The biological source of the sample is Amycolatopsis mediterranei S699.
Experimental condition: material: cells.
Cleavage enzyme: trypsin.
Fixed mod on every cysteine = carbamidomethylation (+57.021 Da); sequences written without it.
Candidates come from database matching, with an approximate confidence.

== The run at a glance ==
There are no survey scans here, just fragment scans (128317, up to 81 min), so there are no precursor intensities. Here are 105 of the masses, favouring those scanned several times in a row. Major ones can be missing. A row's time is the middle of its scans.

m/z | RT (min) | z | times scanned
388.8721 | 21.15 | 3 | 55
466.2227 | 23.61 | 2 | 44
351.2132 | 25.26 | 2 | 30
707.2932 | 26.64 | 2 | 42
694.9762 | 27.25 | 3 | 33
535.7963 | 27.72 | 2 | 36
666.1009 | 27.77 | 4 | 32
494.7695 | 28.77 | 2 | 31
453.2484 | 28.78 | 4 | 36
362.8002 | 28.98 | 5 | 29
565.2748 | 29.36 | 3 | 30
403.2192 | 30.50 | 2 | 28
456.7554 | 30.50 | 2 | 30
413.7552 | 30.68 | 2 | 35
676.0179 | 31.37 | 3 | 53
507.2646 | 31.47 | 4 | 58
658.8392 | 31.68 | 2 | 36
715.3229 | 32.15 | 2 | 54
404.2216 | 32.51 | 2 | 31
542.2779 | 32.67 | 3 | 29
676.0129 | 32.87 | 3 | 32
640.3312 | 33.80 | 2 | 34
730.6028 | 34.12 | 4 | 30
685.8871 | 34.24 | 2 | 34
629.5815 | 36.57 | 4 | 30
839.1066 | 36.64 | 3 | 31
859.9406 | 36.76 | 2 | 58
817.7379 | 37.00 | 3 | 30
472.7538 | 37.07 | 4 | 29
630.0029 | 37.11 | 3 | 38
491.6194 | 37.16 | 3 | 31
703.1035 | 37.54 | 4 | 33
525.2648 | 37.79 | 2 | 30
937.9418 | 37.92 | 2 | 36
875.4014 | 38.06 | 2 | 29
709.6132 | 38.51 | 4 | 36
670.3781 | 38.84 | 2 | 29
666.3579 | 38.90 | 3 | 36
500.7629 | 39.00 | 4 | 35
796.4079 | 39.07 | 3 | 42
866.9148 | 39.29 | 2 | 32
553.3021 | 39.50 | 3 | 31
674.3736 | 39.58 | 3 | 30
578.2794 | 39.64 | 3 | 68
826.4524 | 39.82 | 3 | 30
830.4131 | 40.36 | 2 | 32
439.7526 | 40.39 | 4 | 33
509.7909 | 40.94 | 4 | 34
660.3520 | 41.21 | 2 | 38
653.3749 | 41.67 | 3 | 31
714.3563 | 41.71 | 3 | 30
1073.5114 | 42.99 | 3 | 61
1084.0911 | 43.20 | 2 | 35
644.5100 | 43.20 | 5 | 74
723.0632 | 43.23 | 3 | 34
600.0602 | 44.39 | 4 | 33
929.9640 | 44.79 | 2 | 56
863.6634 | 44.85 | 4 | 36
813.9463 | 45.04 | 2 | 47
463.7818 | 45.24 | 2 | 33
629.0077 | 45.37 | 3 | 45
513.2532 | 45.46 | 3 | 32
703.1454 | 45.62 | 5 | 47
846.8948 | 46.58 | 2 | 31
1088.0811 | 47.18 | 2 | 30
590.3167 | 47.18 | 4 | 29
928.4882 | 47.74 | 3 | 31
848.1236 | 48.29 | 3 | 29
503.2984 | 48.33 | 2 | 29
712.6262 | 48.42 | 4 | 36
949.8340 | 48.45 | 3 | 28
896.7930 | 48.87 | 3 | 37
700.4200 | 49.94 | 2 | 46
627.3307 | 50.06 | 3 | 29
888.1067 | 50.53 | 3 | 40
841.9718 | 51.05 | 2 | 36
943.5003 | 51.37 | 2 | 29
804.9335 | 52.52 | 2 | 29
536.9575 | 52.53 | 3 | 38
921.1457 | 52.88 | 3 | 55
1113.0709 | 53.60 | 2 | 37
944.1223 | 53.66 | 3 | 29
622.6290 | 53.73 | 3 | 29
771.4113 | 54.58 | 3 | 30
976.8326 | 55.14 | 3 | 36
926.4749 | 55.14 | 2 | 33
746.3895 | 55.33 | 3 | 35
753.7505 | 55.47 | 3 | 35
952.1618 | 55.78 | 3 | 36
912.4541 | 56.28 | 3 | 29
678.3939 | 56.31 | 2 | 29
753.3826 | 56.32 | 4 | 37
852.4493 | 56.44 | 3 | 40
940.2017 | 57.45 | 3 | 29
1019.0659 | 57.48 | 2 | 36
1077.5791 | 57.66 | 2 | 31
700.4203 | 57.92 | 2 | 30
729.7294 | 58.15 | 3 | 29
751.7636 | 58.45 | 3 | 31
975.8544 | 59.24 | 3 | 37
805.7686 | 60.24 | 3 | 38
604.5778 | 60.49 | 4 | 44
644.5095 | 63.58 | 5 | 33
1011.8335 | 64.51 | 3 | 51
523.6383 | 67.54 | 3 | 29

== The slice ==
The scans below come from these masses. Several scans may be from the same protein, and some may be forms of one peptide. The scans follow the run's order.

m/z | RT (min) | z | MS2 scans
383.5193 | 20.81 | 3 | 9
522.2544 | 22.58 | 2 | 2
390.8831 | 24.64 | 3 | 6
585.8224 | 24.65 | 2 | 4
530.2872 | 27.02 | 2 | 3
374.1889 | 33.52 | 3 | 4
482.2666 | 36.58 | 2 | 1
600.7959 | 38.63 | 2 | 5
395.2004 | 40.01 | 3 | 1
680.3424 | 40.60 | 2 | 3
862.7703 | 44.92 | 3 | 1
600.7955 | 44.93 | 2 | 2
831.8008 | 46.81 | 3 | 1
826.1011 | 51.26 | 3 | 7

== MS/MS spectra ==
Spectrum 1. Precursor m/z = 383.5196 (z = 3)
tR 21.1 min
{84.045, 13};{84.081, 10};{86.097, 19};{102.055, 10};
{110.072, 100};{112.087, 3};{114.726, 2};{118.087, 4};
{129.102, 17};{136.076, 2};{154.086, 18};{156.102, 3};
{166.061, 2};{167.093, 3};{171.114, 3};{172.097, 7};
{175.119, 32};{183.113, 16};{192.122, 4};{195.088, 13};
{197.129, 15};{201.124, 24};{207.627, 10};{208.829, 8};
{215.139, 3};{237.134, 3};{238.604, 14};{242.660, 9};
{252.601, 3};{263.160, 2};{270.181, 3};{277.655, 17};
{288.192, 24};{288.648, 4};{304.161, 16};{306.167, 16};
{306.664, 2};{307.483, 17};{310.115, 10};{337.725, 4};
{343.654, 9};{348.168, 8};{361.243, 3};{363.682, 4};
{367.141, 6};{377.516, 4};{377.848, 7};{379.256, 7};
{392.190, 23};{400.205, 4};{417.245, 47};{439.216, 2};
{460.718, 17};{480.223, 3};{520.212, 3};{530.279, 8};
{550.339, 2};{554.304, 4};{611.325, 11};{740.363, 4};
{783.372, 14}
Interpretation: EVHGDGHLER [99%]
Marked peaks: 84.045 -> immonium E-H2O; 86.097 -> immonium L/I; 102.055 -> a1; 110.072 -> immonium H; 112.087 -> immonium R-NH3; 167.093 -> int HG-CO; 175.119 -> y1; 195.088 -> int HG; 201.124 -> a2; 237.134 -> int VH; 277.655 -> y4²⁺; 304.161 -> y2; 306.167 -> y5²⁺; 307.483 -> y8³⁺; 310.115 -> int HGD; 348.168 -> b3-H2O; 363.682 -> y6²⁺; 377.516 -> prec-H2O³⁺; 392.190 -> y7²⁺; 417.245 -> y3; 460.718 -> y8²⁺; 520.212 -> b5-H2O; 554.304 -> y4; 611.325 -> y5; 783.372 -> y7

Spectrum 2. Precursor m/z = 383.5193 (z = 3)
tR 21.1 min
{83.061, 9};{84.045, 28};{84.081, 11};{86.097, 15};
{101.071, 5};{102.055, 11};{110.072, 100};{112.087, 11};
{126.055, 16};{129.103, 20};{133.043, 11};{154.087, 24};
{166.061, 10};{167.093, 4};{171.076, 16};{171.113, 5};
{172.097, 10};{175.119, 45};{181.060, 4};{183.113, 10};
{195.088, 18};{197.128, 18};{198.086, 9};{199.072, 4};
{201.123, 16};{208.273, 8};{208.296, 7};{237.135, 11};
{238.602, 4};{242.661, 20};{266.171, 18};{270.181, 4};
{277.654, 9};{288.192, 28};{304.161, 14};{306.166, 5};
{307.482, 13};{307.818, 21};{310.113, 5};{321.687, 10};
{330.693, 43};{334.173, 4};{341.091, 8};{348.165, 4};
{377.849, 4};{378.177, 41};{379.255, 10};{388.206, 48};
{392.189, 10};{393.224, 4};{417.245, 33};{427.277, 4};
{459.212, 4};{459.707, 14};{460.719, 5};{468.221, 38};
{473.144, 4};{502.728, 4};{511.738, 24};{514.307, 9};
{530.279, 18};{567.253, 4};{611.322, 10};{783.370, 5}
The same precursor as scan 1 and at about the same time. Recurring here: scan 1's y3, y4²⁺, y5, y5²⁺, y7, y7²⁺, y8²⁺ and y8³⁺.
Interpretation: EVHGDGHLER [99%]
Marked peaks: 84.045 -> immonium E-H2O; 86.097 -> immonium L/I; 102.055 -> a1; 110.072 -> immonium H; 112.087 -> immonium R-NH3; 175.119 -> y1; 201.123 -> a2; 277.654 -> y4²⁺; 304.161 -> y2; 306.166 -> y5²⁺; 307.482 -> y8³⁺; 310.113 -> int HGD; 348.165 -> b3-H2O; 377.849 -> prec-NH3³⁺; 392.189 -> y7²⁺; 417.245 -> y3; 460.719 -> y8²⁺; 611.322 -> y5; 783.370 -> y7

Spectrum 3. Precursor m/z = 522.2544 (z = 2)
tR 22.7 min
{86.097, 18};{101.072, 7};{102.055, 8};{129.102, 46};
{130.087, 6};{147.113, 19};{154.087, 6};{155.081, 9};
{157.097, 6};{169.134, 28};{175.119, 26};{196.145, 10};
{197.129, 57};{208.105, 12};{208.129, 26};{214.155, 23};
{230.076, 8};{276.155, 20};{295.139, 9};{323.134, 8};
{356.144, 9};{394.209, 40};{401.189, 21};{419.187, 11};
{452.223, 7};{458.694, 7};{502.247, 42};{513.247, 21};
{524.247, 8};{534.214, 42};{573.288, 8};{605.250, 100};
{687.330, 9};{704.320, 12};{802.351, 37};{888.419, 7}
Interpretation: no peptide assigned

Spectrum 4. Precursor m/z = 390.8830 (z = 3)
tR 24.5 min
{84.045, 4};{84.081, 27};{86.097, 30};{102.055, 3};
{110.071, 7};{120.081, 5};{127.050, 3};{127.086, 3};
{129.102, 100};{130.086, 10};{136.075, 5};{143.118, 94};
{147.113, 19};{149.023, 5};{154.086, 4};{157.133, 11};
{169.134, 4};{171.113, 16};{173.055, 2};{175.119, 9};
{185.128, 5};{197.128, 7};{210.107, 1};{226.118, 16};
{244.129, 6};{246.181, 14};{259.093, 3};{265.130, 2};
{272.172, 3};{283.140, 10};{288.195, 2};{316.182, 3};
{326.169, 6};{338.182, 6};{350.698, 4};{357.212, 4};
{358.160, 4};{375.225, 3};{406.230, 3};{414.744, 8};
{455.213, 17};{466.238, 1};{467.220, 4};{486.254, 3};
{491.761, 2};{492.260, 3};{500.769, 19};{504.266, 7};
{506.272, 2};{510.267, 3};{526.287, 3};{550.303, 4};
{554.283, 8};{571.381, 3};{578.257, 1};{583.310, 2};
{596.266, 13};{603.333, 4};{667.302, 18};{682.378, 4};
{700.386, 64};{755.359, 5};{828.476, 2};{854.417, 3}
Interpretation: AVGDKPVEEVK [99%]
Marked peaks: 84.045 -> immonium E-H2O; 84.081 -> immonium K-NH3; 102.055 -> immonium E; 129.102 -> y1-H2O; 130.086 -> y1-NH3; 143.118 -> a2; 147.113 -> y1; 169.134 -> int PV-CO; 171.113 -> b2; 173.055 -> int GD; 197.128 -> int PV; 244.129 -> int DK; 246.181 -> y2; 259.093 -> int EE; 326.169 -> int PVE; 350.698 -> y6²⁺; 357.212 -> y3-H2O; 358.160 -> int VEE; 375.225 -> y3; 406.230 -> y7-NH3²⁺; 414.744 -> y7²⁺; 455.213 -> int PVEE; 486.254 -> y4-H2O; 491.761 -> y9-H2O²⁺; 492.260 -> y9-NH3²⁺; 500.769 -> y9²⁺; 504.266 -> y4; 550.303 -> y10²⁺; 554.283 -> int PVEEV; 603.333 -> y5; 682.378 -> y6-H2O; 700.386 -> y6; 828.476 -> y7

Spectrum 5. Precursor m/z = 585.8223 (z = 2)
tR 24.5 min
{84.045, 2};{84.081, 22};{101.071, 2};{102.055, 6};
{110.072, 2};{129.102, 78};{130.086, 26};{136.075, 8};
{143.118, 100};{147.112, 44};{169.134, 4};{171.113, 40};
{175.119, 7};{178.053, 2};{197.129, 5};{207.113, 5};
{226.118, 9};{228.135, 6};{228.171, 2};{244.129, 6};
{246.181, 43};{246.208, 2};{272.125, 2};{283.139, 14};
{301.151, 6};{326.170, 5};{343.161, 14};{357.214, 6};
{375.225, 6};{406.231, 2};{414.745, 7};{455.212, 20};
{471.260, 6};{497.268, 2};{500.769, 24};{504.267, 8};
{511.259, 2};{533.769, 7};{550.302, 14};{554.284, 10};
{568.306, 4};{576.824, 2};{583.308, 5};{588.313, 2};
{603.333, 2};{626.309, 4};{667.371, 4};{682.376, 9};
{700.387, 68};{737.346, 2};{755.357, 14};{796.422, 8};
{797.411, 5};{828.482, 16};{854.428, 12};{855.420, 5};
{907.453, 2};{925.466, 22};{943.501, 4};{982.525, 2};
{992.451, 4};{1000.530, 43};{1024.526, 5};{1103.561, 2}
Same neutral mass as scan 4, in a different charge state and at about the same time. The peaks in common include that scan's y3, y4, y5, y6, y7, y7²⁺, y9²⁺ and y10²⁺.
Interpretation: AVGDKPVEEVK [99%]
Marked peaks: 84.045 -> immonium E-H2O; 84.081 -> immonium K-NH3; 102.055 -> immonium E; 129.102 -> y1-H2O; 130.086 -> y1-NH3; 143.118 -> a2; 147.112 -> y1; 169.134 -> int PV-CO; 171.113 -> b2; 197.129 -> int PV; 228.135 -> b3; 228.171 -> y2-H2O; 244.129 -> int DK; 246.181 -> y2; 272.125 -> int VGD; 301.151 -> int GDK; 326.170 -> int PVE; 343.161 -> b4; 357.214 -> y3-H2O; 375.225 -> y3; 406.231 -> y7-NH3²⁺; 414.745 -> y7²⁺; 455.212 -> int PVEE; 471.260 -> b5; 500.769 -> y9²⁺; 504.267 -> y4; 550.302 -> y10²⁺; 554.284 -> int PVEEV; 568.306 -> b6; 576.824 -> prec-H2O²⁺; 603.333 -> y5; 667.371 -> b7; 682.376 -> y6-H2O; 700.387 -> y6; 796.422 -> b8; 828.482 -> y7; 907.453 -> b9-H2O; 925.466 -> b9; 943.501 -> y8; 982.525 -> y9-H2O; 1000.530 -> y9; 1024.526 -> b10

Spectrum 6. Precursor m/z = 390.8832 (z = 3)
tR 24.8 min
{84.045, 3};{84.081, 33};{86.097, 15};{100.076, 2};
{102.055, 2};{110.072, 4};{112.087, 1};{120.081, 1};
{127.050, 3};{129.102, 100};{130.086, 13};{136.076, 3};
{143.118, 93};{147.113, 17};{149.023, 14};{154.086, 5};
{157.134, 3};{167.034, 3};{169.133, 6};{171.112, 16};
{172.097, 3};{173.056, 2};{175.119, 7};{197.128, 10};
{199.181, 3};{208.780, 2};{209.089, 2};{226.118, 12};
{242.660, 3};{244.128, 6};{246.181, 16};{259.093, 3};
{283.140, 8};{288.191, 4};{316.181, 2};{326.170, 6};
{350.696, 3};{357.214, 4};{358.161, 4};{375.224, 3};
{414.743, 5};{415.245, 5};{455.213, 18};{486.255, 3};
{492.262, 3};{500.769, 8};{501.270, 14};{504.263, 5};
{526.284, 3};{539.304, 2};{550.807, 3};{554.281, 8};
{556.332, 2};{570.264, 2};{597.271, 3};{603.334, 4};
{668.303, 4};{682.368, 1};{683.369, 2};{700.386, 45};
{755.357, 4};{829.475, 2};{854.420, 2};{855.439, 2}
The same precursor as scan 4 and at about the same time. Shared peaks include that scan's y2, y3, y4, y5, y6, y6²⁺, y7²⁺ and y9²⁺.
Interpretation: AVGDKPVEEVK [99%]
Marked peaks: 84.045 -> immonium E-H2O; 84.081 -> immonium K-NH3; 102.055 -> immonium E; 129.102 -> y1-H2O; 130.086 -> y1-NH3; 143.118 -> a2; 147.113 -> y1; 169.133 -> int PV-CO; 171.112 -> b2; 173.056 -> int GD; 197.128 -> int PV; 244.128 -> int DK; 246.181 -> y2; 259.093 -> int EE; 326.170 -> int PVE; 350.696 -> y6²⁺; 357.214 -> y3-H2O; 358.161 -> int VEE; 375.224 -> y3; 414.743 -> y7²⁺; 415.245 -> y7²⁺ 13C; 455.213 -> int PVEE; 486.255 -> y4-H2O; 500.769 -> y9²⁺; 504.263 -> y4; 554.281 -> int PVEEV; 603.334 -> y5; 700.386 -> y6

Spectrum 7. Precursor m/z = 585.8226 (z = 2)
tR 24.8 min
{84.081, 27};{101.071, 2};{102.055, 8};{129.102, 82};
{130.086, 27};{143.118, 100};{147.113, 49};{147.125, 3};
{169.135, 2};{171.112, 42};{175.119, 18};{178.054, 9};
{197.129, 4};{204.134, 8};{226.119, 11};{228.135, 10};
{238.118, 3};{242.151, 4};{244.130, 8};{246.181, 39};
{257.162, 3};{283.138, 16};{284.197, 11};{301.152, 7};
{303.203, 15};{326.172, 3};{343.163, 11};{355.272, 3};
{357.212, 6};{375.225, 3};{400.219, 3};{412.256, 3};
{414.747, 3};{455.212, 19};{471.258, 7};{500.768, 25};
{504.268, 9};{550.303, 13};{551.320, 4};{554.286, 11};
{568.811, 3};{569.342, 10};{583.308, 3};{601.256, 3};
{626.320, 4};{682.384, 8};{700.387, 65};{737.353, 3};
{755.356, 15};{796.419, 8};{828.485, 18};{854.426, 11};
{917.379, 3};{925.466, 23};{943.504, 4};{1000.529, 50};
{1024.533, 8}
The same precursor as scan 5 and at about the same time. Shared peaks include that scan's y4, y6, y7, y7²⁺, y8, y9, y9²⁺ and y10²⁺.
Interpretation: AVGDKPVEEVK [99%]
Marked peaks: 84.081 -> immonium K-NH3; 102.055 -> immonium E; 129.102 -> y1-H2O; 130.086 -> y1-NH3; 143.118 -> a2; 147.113 -> y1; 169.135 -> int PV-CO; 171.112 -> b2; 197.129 -> int PV; 228.135 -> b3; 244.130 -> int DK; 246.181 -> y2; 301.152 -> int GDK; 326.172 -> int PVE; 343.163 -> b4; 357.212 -> y3-H2O; 375.225 -> y3; 400.219 -> int VGDK; 414.747 -> y7²⁺; 455.212 -> int PVEE; 471.258 -> b5; 500.768 -> y9²⁺; 504.268 -> y4; 550.303 -> y10²⁺; 554.286 -> int PVEEV; 682.384 -> y6-H2O; 700.387 -> y6; 796.419 -> b8; 828.485 -> y7; 925.466 -> b9; 943.504 -> y8; 1000.529 -> y9; 1024.533 -> b10

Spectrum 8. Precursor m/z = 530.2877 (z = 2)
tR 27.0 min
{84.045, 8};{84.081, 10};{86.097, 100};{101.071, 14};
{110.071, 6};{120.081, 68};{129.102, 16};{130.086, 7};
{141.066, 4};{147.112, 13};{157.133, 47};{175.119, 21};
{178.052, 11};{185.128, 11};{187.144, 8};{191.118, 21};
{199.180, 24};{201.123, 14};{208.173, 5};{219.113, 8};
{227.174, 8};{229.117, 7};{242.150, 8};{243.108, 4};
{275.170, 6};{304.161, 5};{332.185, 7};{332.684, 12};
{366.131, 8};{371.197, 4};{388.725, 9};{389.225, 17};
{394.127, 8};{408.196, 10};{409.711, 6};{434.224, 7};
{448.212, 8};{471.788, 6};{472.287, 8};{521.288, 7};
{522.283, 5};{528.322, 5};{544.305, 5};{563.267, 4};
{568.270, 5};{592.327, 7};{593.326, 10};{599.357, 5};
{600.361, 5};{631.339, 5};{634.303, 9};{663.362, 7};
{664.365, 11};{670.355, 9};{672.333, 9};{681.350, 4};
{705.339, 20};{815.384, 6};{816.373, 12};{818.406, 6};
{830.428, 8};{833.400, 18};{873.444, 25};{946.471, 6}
Interpretation: ILQAAEATDK [99%]
Marked peaks: 84.045 -> immonium E-H2O; 84.081 -> immonium K-NH3; 86.097 -> immonium L/I; 101.071 -> immonium Q; 129.102 -> y1-H2O; 130.086 -> y1-NH3; 147.112 -> y1; 199.180 -> a2; 227.174 -> b2; 408.196 -> y8-H2O²⁺; 434.224 -> y4; 563.267 -> y5; 634.303 -> y6; 705.339 -> y7; 815.384 -> y8-H2O; 816.373 -> y8-NH3; 833.400 -> y8

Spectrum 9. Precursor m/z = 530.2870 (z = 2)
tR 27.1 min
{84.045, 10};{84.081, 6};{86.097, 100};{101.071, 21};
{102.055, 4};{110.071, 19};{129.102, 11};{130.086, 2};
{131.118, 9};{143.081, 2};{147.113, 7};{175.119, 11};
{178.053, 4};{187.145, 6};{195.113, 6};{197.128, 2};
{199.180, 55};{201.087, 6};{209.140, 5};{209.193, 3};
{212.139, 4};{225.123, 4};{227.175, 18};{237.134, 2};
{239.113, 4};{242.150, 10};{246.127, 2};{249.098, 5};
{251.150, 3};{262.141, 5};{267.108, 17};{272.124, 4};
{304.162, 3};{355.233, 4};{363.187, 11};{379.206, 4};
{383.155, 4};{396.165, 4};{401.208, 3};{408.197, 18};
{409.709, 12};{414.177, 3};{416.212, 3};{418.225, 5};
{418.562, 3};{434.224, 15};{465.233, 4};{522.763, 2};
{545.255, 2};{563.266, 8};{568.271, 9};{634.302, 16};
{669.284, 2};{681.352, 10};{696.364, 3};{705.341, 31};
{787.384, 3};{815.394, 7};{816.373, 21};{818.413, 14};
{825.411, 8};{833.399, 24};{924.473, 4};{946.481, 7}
Same precursor as scan 8 and at about the same time. The peaks in common include that scan's b2, y1, y4, y5, y6, y7 and y8.
Interpretation: ILQAAEATDK [99%]
Marked peaks: 84.045 -> immonium E-H2O; 84.081 -> immonium K-NH3; 86.097 -> immonium L/I; 101.071 -> immonium Q; 102.055 -> immonium E; 129.102 -> y1-H2O; 130.086 -> y1-NH3; 143.081 -> int AA; 147.113 -> y1; 199.180 -> a2; 201.087 -> int AE; 227.175 -> b2; 242.150 -> int LQ; 262.141 -> y2; 272.124 -> int AAE; 355.233 -> b3; 363.187 -> y3; 408.197 -> y8-H2O²⁺; 416.212 -> y4-H2O; 434.224 -> y4; 465.233 -> y9-NH3²⁺; 545.255 -> y5-H2O; 563.266 -> y5; 634.302 -> y6; 705.341 -> y7; 815.394 -> y8-H2O; 816.373 -> y8-NH3; 833.399 -> y8; 946.481 -> y9

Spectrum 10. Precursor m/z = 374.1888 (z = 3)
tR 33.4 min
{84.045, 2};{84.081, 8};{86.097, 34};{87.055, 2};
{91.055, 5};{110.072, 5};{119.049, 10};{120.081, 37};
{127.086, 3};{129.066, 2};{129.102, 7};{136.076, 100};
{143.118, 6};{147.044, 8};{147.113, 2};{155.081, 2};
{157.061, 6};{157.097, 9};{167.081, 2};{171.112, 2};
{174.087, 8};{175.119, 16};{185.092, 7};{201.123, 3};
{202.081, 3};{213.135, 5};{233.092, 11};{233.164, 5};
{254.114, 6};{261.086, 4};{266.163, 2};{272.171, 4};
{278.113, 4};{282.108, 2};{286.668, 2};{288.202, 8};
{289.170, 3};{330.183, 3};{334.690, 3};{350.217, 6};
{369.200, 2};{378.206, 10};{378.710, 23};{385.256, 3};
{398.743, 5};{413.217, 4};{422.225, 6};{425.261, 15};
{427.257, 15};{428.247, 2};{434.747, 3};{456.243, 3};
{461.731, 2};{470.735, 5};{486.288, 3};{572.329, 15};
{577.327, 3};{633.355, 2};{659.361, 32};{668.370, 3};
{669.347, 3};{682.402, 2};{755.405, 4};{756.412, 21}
Interpretation: YNSPSFHLR [99%]
Marked peaks: 86.097 -> immonium L/I; 87.055 -> immonium N; 110.072 -> immonium H; 120.081 -> immonium F; 136.076 -> immonium Y; 157.097 -> int SP-CO; 167.081 -> int SP-H2O; 174.087 -> int NS-CO; 175.119 -> y1; 185.092 -> int SP; 202.081 -> int NS; 213.135 -> y3²⁺; 261.086 -> b2-NH3; 278.113 -> b2; 286.668 -> y4²⁺; 288.202 -> y2; 330.183 -> y5²⁺; 378.710 -> y6²⁺; 413.217 -> y7-H2O²⁺; 422.225 -> y7²⁺; 425.261 -> y3; 470.735 -> y8-NH3²⁺; 572.329 -> y4; 659.361 -> y5; 756.412 -> y6

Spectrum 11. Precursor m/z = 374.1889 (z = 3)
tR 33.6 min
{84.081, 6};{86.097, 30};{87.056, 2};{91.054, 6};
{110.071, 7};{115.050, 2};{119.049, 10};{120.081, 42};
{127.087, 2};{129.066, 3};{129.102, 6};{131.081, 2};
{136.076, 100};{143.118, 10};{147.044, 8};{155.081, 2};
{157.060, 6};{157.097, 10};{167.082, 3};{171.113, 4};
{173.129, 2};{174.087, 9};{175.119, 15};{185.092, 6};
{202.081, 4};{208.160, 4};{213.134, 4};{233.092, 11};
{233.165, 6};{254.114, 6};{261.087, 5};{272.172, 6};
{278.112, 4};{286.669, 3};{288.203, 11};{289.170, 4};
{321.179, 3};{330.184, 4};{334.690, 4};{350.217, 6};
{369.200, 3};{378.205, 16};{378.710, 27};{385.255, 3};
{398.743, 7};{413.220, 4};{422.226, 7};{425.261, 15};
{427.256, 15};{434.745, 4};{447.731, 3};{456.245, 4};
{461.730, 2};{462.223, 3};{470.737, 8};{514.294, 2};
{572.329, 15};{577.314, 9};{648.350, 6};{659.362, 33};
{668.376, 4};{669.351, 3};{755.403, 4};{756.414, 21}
Same precursor as scan 10 and at about the same time. Recurring here: that scan's y3²⁺, y4, y4²⁺, y5, y5²⁺, y6, y6²⁺ and y7²⁺.
Interpretation: YNSPSFHLR [99%]
Marked peaks: 86.097 -> immonium L/I; 87.056 -> immonium N; 110.071 -> immonium H; 120.081 -> immonium F; 136.076 -> immonium Y; 157.097 -> int SP-CO; 167.082 -> int SP-H2O; 174.087 -> int NS-CO; 175.119 -> y1; 185.092 -> int SP; 202.081 -> int NS; 213.134 -> y3²⁺; 261.087 -> b2-NH3; 278.112 -> b2; 286.669 -> y4²⁺; 288.203 -> y2; 321.179 -> y5-H2O²⁺; 330.184 -> y5²⁺; 378.710 -> y6²⁺; 413.220 -> y7-H2O²⁺; 422.226 -> y7²⁺; 425.261 -> y3; 470.737 -> y8-NH3²⁺; 572.329 -> y4; 659.362 -> y5; 756.414 -> y6

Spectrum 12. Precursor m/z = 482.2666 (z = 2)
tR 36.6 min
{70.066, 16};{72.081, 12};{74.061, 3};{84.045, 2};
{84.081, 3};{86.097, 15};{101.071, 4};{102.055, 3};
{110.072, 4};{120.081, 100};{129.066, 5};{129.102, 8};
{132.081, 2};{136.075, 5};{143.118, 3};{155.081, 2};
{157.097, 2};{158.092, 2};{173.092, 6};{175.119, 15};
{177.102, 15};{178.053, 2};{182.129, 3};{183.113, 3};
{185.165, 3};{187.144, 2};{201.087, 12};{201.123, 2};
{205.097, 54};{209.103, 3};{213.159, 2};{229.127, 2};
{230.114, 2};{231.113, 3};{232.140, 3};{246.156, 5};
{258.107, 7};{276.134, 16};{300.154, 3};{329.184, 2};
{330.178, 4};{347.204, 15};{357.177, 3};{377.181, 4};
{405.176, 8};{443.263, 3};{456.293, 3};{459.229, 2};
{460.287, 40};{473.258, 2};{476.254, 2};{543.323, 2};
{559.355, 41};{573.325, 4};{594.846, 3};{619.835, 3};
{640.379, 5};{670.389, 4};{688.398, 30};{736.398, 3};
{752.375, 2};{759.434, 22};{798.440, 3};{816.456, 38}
Interpretation: FGAEVLTAR [99%]
Marked peaks: 72.081 -> immonium V; 74.061 -> immonium T; 84.045 -> immonium E-H2O; 86.097 -> immonium L/I; 101.071 -> int GA-CO; 102.055 -> immonium E; 120.081 -> immonium F; 129.066 -> int GA; 155.081 -> int TA-H2O; 158.092 -> y1-NH3; 173.092 -> int TA; 175.119 -> y1; 177.102 -> a2; 185.165 -> int VL-CO; 201.087 -> int AE; 205.097 -> b2; 213.159 -> int VL; 229.127 -> y2-NH3; 246.156 -> y2; 258.107 -> int GAE; 276.134 -> b3; 300.154 -> int AEV; 330.178 -> y3-NH3; 347.204 -> y3; 357.177 -> int GAEV; 377.181 -> a4; 405.176 -> b4; 443.263 -> y4-NH3; 460.287 -> y4; 473.258 -> prec-H2O²⁺; 559.355 -> y5; 670.389 -> y6-H2O; 688.398 -> y6; 759.434 -> y7; 798.440 -> y8-H2O; 816.456 -> y8

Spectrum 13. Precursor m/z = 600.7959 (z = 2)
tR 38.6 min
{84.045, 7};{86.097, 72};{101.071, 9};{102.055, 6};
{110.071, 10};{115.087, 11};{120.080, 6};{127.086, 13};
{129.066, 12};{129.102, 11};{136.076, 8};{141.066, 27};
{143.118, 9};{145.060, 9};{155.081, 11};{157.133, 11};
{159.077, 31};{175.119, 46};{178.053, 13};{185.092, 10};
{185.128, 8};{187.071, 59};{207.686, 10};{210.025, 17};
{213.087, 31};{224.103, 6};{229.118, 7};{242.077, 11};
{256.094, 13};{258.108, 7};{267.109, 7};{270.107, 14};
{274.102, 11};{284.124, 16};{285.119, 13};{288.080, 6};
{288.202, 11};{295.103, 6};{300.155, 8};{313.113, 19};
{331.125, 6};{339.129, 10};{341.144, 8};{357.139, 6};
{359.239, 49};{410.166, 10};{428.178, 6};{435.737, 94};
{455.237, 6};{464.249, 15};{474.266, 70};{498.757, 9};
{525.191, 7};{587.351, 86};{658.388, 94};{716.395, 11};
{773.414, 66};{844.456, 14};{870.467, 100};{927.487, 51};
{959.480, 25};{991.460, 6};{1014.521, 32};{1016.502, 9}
Interpretation: ADSGPDALDALR [99%]
Marked peaks: 86.097 -> immonium L/I; 127.086 -> int GP-CO; 145.060 -> int SG; 155.081 -> int GP; 157.133 -> int AL-CO; 159.077 -> a2; 175.119 -> y1; 185.092 -> int PD-CO; 185.128 -> int AL; 187.071 -> b2; 213.087 -> int PD; 229.118 -> int LD; 256.094 -> b3-H2O; 270.107 -> int GPD; 274.102 -> b3; 284.124 -> int PDA; 288.202 -> y2; 300.155 -> int DAL; 313.113 -> b4-H2O; 331.125 -> b4; 341.144 -> int GPDA; 357.139 -> int DSGP; 359.239 -> y3; 410.166 -> b5-H2O; 428.178 -> b5; 435.737 -> y8²⁺; 464.249 -> y9²⁺; 474.266 -> y4; 498.757 -> y10-H2O²⁺; 525.191 -> b6-H2O; 587.351 -> y5; 658.388 -> y6; 773.414 -> y7; 870.467 -> y8; 927.487 -> y9; 1014.521 -> y10

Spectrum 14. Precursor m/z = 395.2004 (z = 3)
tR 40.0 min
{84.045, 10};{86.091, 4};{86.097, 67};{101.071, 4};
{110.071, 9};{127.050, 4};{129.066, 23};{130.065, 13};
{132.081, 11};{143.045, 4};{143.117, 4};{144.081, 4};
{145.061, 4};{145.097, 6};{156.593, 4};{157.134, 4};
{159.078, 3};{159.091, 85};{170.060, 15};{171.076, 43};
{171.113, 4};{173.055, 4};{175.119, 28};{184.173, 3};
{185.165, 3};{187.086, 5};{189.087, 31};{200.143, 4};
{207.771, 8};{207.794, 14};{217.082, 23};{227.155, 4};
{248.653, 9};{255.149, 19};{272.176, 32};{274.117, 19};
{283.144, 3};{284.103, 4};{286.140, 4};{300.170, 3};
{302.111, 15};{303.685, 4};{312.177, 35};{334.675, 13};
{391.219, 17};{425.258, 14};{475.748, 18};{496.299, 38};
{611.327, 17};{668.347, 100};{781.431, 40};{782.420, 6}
Interpretation: TDWLGDAIHR [99%]
Marked peaks: 86.097 -> immonium L/I; 110.071 -> immonium H; 143.117 -> int LG-CO; 145.061 -> int GD-CO; 156.593 -> y2²⁺; 159.091 -> immonium W; 171.113 -> int LG; 173.055 -> int GD; 175.119 -> y1; 189.087 -> a2; 217.082 -> b2; 248.653 -> y4²⁺; 272.176 -> int WL-CO; 274.117 -> int DW-CO; 286.140 -> int LGD; 300.170 -> int WL; 302.111 -> int DW; 312.177 -> y2; 334.675 -> y6²⁺; 391.219 -> y7²⁺; 425.258 -> y3; 475.748 -> y8-NH3²⁺; 496.299 -> y4; 611.327 -> y5; 668.347 -> y6; 781.431 -> y7

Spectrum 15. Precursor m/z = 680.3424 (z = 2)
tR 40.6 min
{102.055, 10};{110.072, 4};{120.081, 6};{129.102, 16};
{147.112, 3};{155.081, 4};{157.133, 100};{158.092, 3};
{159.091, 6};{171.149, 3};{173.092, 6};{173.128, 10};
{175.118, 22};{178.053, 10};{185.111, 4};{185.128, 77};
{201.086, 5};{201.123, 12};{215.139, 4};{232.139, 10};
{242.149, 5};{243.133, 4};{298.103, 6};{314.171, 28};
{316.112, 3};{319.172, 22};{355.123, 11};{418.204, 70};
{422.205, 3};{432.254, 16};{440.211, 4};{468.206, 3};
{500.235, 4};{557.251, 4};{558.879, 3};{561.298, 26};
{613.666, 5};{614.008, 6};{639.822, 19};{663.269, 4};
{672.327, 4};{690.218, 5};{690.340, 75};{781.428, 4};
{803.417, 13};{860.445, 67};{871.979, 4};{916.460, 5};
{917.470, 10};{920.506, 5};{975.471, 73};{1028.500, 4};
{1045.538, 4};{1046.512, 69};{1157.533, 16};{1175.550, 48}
Interpretation: ALEADGIEELSGR [99%]
Marked peaks: 102.055 -> immonium E; 157.133 -> a2; 158.092 -> y1-NH3; 173.092 -> int EA-CO; 173.128 -> int LS-CO; 175.118 -> y1; 185.128 -> b2; 201.086 -> int EA; 201.123 -> int LS; 215.139 -> int LE-CO; 232.139 -> y2; 243.133 -> int LE; 298.103 -> int EAD-H2O; 314.171 -> b3; 316.112 -> int EAD; 319.172 -> y3; 432.254 -> y4; 500.235 -> b5; 557.251 -> b6; 561.298 -> y5; 672.327 -> y6-H2O; 690.340 -> y6; 803.417 -> y7; 860.445 -> y8; 975.471 -> y9; 1028.500 -> y10-H2O; 1046.512 -> y10; 1157.533 -> y11-H2O; 1175.550 -> y11

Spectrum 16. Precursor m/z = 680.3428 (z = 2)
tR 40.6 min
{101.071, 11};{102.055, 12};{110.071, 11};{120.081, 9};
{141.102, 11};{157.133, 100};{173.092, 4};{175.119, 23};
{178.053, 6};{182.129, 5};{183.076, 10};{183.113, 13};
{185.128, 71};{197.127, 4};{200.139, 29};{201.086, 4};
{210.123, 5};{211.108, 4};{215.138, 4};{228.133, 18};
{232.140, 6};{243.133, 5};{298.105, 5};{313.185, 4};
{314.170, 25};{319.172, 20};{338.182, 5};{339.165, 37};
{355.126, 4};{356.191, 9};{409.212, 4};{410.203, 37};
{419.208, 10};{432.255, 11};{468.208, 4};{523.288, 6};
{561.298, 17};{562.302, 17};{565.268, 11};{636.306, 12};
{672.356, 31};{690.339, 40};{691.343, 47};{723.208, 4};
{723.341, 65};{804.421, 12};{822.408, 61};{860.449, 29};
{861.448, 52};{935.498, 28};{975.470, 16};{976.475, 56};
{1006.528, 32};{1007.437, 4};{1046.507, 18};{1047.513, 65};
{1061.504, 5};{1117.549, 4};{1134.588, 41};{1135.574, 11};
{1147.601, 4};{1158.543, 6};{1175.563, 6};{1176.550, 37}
Same precursor as scan 15 and at about the same time. Recurring here: scan 15's y2, y3, y4, y5, y6, y8, y9 and y10.
Interpretation: ALEADGIEELSGR [99%]
Marked peaks: 102.055 -> immonium E; 157.133 -> a2; 175.119 -> y1; 185.128 -> b2; 232.140 -> y2; 314.170 -> b3; 319.172 -> y3; 432.255 -> y4; 561.298 -> y5; 636.306 -> y12-NH3²⁺; 690.339 -> y6; 860.449 -> y8; 975.470 -> y9; 1046.507 -> y10

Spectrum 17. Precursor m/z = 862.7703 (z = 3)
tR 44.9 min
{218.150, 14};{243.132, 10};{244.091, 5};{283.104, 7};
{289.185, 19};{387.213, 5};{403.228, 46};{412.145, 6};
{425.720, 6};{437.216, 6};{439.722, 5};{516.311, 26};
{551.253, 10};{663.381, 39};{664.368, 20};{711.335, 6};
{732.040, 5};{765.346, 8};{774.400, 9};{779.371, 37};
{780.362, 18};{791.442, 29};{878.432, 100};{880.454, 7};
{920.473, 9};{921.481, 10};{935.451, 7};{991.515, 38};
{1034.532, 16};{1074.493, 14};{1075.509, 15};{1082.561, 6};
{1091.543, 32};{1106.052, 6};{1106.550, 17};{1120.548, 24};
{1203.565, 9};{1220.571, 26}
Interpretation: no peptide assigned

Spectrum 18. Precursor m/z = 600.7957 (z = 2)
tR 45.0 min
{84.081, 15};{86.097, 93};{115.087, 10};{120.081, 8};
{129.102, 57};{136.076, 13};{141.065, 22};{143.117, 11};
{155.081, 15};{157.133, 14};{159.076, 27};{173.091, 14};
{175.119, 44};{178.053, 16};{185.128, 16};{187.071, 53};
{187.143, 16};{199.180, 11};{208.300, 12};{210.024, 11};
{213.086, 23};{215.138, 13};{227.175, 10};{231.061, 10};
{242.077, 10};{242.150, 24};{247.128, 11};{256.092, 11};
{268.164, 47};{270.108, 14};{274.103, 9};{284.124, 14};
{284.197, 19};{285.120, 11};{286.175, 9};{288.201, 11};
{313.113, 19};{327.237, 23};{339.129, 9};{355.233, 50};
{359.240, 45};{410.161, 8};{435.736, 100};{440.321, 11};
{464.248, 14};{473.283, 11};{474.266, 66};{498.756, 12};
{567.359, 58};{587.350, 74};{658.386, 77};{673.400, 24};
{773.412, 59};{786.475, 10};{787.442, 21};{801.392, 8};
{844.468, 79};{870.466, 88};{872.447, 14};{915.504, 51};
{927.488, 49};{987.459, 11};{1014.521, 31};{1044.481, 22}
Same precursor as scan 13, but 6 min later. Recurring here: scan 13's y5, y6, y7, y8, y8²⁺, y9, y9²⁺ and y10.
Interpretation: ADSGPDALDALR [99%]
Marked peaks: 86.097 -> immonium L/I; 155.081 -> int GP; 157.133 -> int AL-CO; 159.076 -> a2; 175.119 -> y1; 185.128 -> int AL; 187.071 -> b2; 213.086 -> int PD; 256.092 -> b3-H2O; 270.108 -> int GPD; 274.103 -> b3; 284.124 -> int PDA; 288.201 -> y2; 313.113 -> b4-H2O; 359.240 -> y3; 435.736 -> y8²⁺; 464.248 -> y9²⁺; 474.266 -> y4; 498.756 -> y10-H2O²⁺; 587.350 -> y5; 658.386 -> y6; 773.412 -> y7; 870.466 -> y8; 927.488 -> y9; 1014.521 -> y10
Probable co-eluting peptide: ATLAGGYPPVVR, 2+, precursor 600.84. Ions: 173.091 -> b2; 286.175 -> b3; 567.359 -> y5; 787.442 -> y7; 844.468 -> y8; 915.504 -> y9

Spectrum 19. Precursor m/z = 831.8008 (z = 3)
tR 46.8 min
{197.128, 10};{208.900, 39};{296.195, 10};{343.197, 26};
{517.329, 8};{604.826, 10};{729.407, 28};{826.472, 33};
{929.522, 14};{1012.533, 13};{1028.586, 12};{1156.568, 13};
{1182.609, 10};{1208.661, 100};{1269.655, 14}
Interpretation: ILQAAEATDKDIPVVVTPDGTVLK [90%]
Marked peaks: 296.195 -> int PVV; 517.329 -> y5; 729.407 -> y7; 929.522 -> y9; 1028.586 -> y10; 1156.568 -> b11; 1269.655 -> b12

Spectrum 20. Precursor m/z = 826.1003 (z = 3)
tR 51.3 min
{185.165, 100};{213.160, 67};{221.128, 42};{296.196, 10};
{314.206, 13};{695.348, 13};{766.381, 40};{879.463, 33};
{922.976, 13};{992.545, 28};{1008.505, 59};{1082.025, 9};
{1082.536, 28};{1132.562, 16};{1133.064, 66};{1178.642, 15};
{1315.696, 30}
Interpretation: VITFGDGSEIAAHSVILASGVNYR [90%]
Marked peaks: 185.165 -> a2; 213.160 -> b2; 296.196 -> b3-H2O; 314.206 -> b3; 695.348 -> y6; 766.381 -> y7; 879.463 -> y8; 992.545 -> y9; 1008.505 -> y20²⁺; 1132.562 -> y22²⁺; 1178.642 -> y11; 1315.696 -> y12

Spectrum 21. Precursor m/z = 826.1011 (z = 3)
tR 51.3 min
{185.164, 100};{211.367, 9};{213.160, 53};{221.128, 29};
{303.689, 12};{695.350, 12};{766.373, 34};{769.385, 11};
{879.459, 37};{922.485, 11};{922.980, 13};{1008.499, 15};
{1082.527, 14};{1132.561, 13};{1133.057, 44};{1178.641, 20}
Same precursor as scan 20 and at about the same time. Shared peaks include that scan's b2, y6, y7, y8, y11, y20²⁺ and y22²⁺.
Interpretation: VITFGDGSEIAAHSVILASGVNYR [90%]
Marked peaks: 185.164 -> a2; 213.160 -> b2; 695.350 -> y6; 766.373 -> y7; 879.459 -> y8; 922.485 -> y18²⁺; 922.980 -> y18²⁺ 13C; 1008.499 -> y20²⁺; 1132.561 -> y22²⁺; 1178.641 -> y11

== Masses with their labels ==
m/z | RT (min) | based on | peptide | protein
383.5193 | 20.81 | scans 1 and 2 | EVHGDGHLER | Thioredoxin reductase (A0A9R0U6U9)
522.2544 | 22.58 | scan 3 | unknown | -
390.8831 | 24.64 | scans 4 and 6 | AVGDKPVEEVK | Thioredoxin reductase (A0A9R0U6U9)
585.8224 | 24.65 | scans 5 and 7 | AVGDKPVEEVK | Thioredoxin reductase (A0A9R0U6U9)
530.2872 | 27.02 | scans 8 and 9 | ILQAAEATDK | Thioredoxin reductase (A0A9R0U6U9)
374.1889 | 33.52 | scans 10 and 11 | YNSPSFHLR | Thioredoxin reductase (A0A9R0U6U9)
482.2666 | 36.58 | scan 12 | FGAEVLTAR | Thioredoxin reductase (A0A9R0U6U9)
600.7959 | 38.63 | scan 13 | ADSGPDALDALR | Thioredoxin reductase (A0A9R0U6U9)
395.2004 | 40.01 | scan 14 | TDWLGDAIHR | Thioredoxin reductase (A0A9R0U6U9)
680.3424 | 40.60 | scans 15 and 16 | ALEADGIEELSGR | Thioredoxin reductase (A0A9R0U6U9)
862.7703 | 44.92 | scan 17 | unknown | -
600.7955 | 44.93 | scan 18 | ADSGPDALDALR | Thioredoxin reductase (A0A9R0U6U9)
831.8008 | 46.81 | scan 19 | ILQAAEATDKDIPVVVTPDGTVLK | Thioredoxin reductase (A0A9R0U6U9)
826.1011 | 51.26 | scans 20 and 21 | VITFGDGSEIAAHSVILASGVNYR | Thioredoxin reductase (A0A9R0U6U9)

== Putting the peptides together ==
- Scans 1, 2, 4, 5, 6, 7, 8, 9, 10, 11, 12, 13, 14, 15, 16, 18, 19, 20 and 21: 10 peptides of Thioredoxin reductase (RAM_07470, A0A9R0U6U9). These scans cover residues 36-47, 135-145, 151-159, 182-205, 296-304, 317-353, 432-441 and 468-477 of its 550 residues.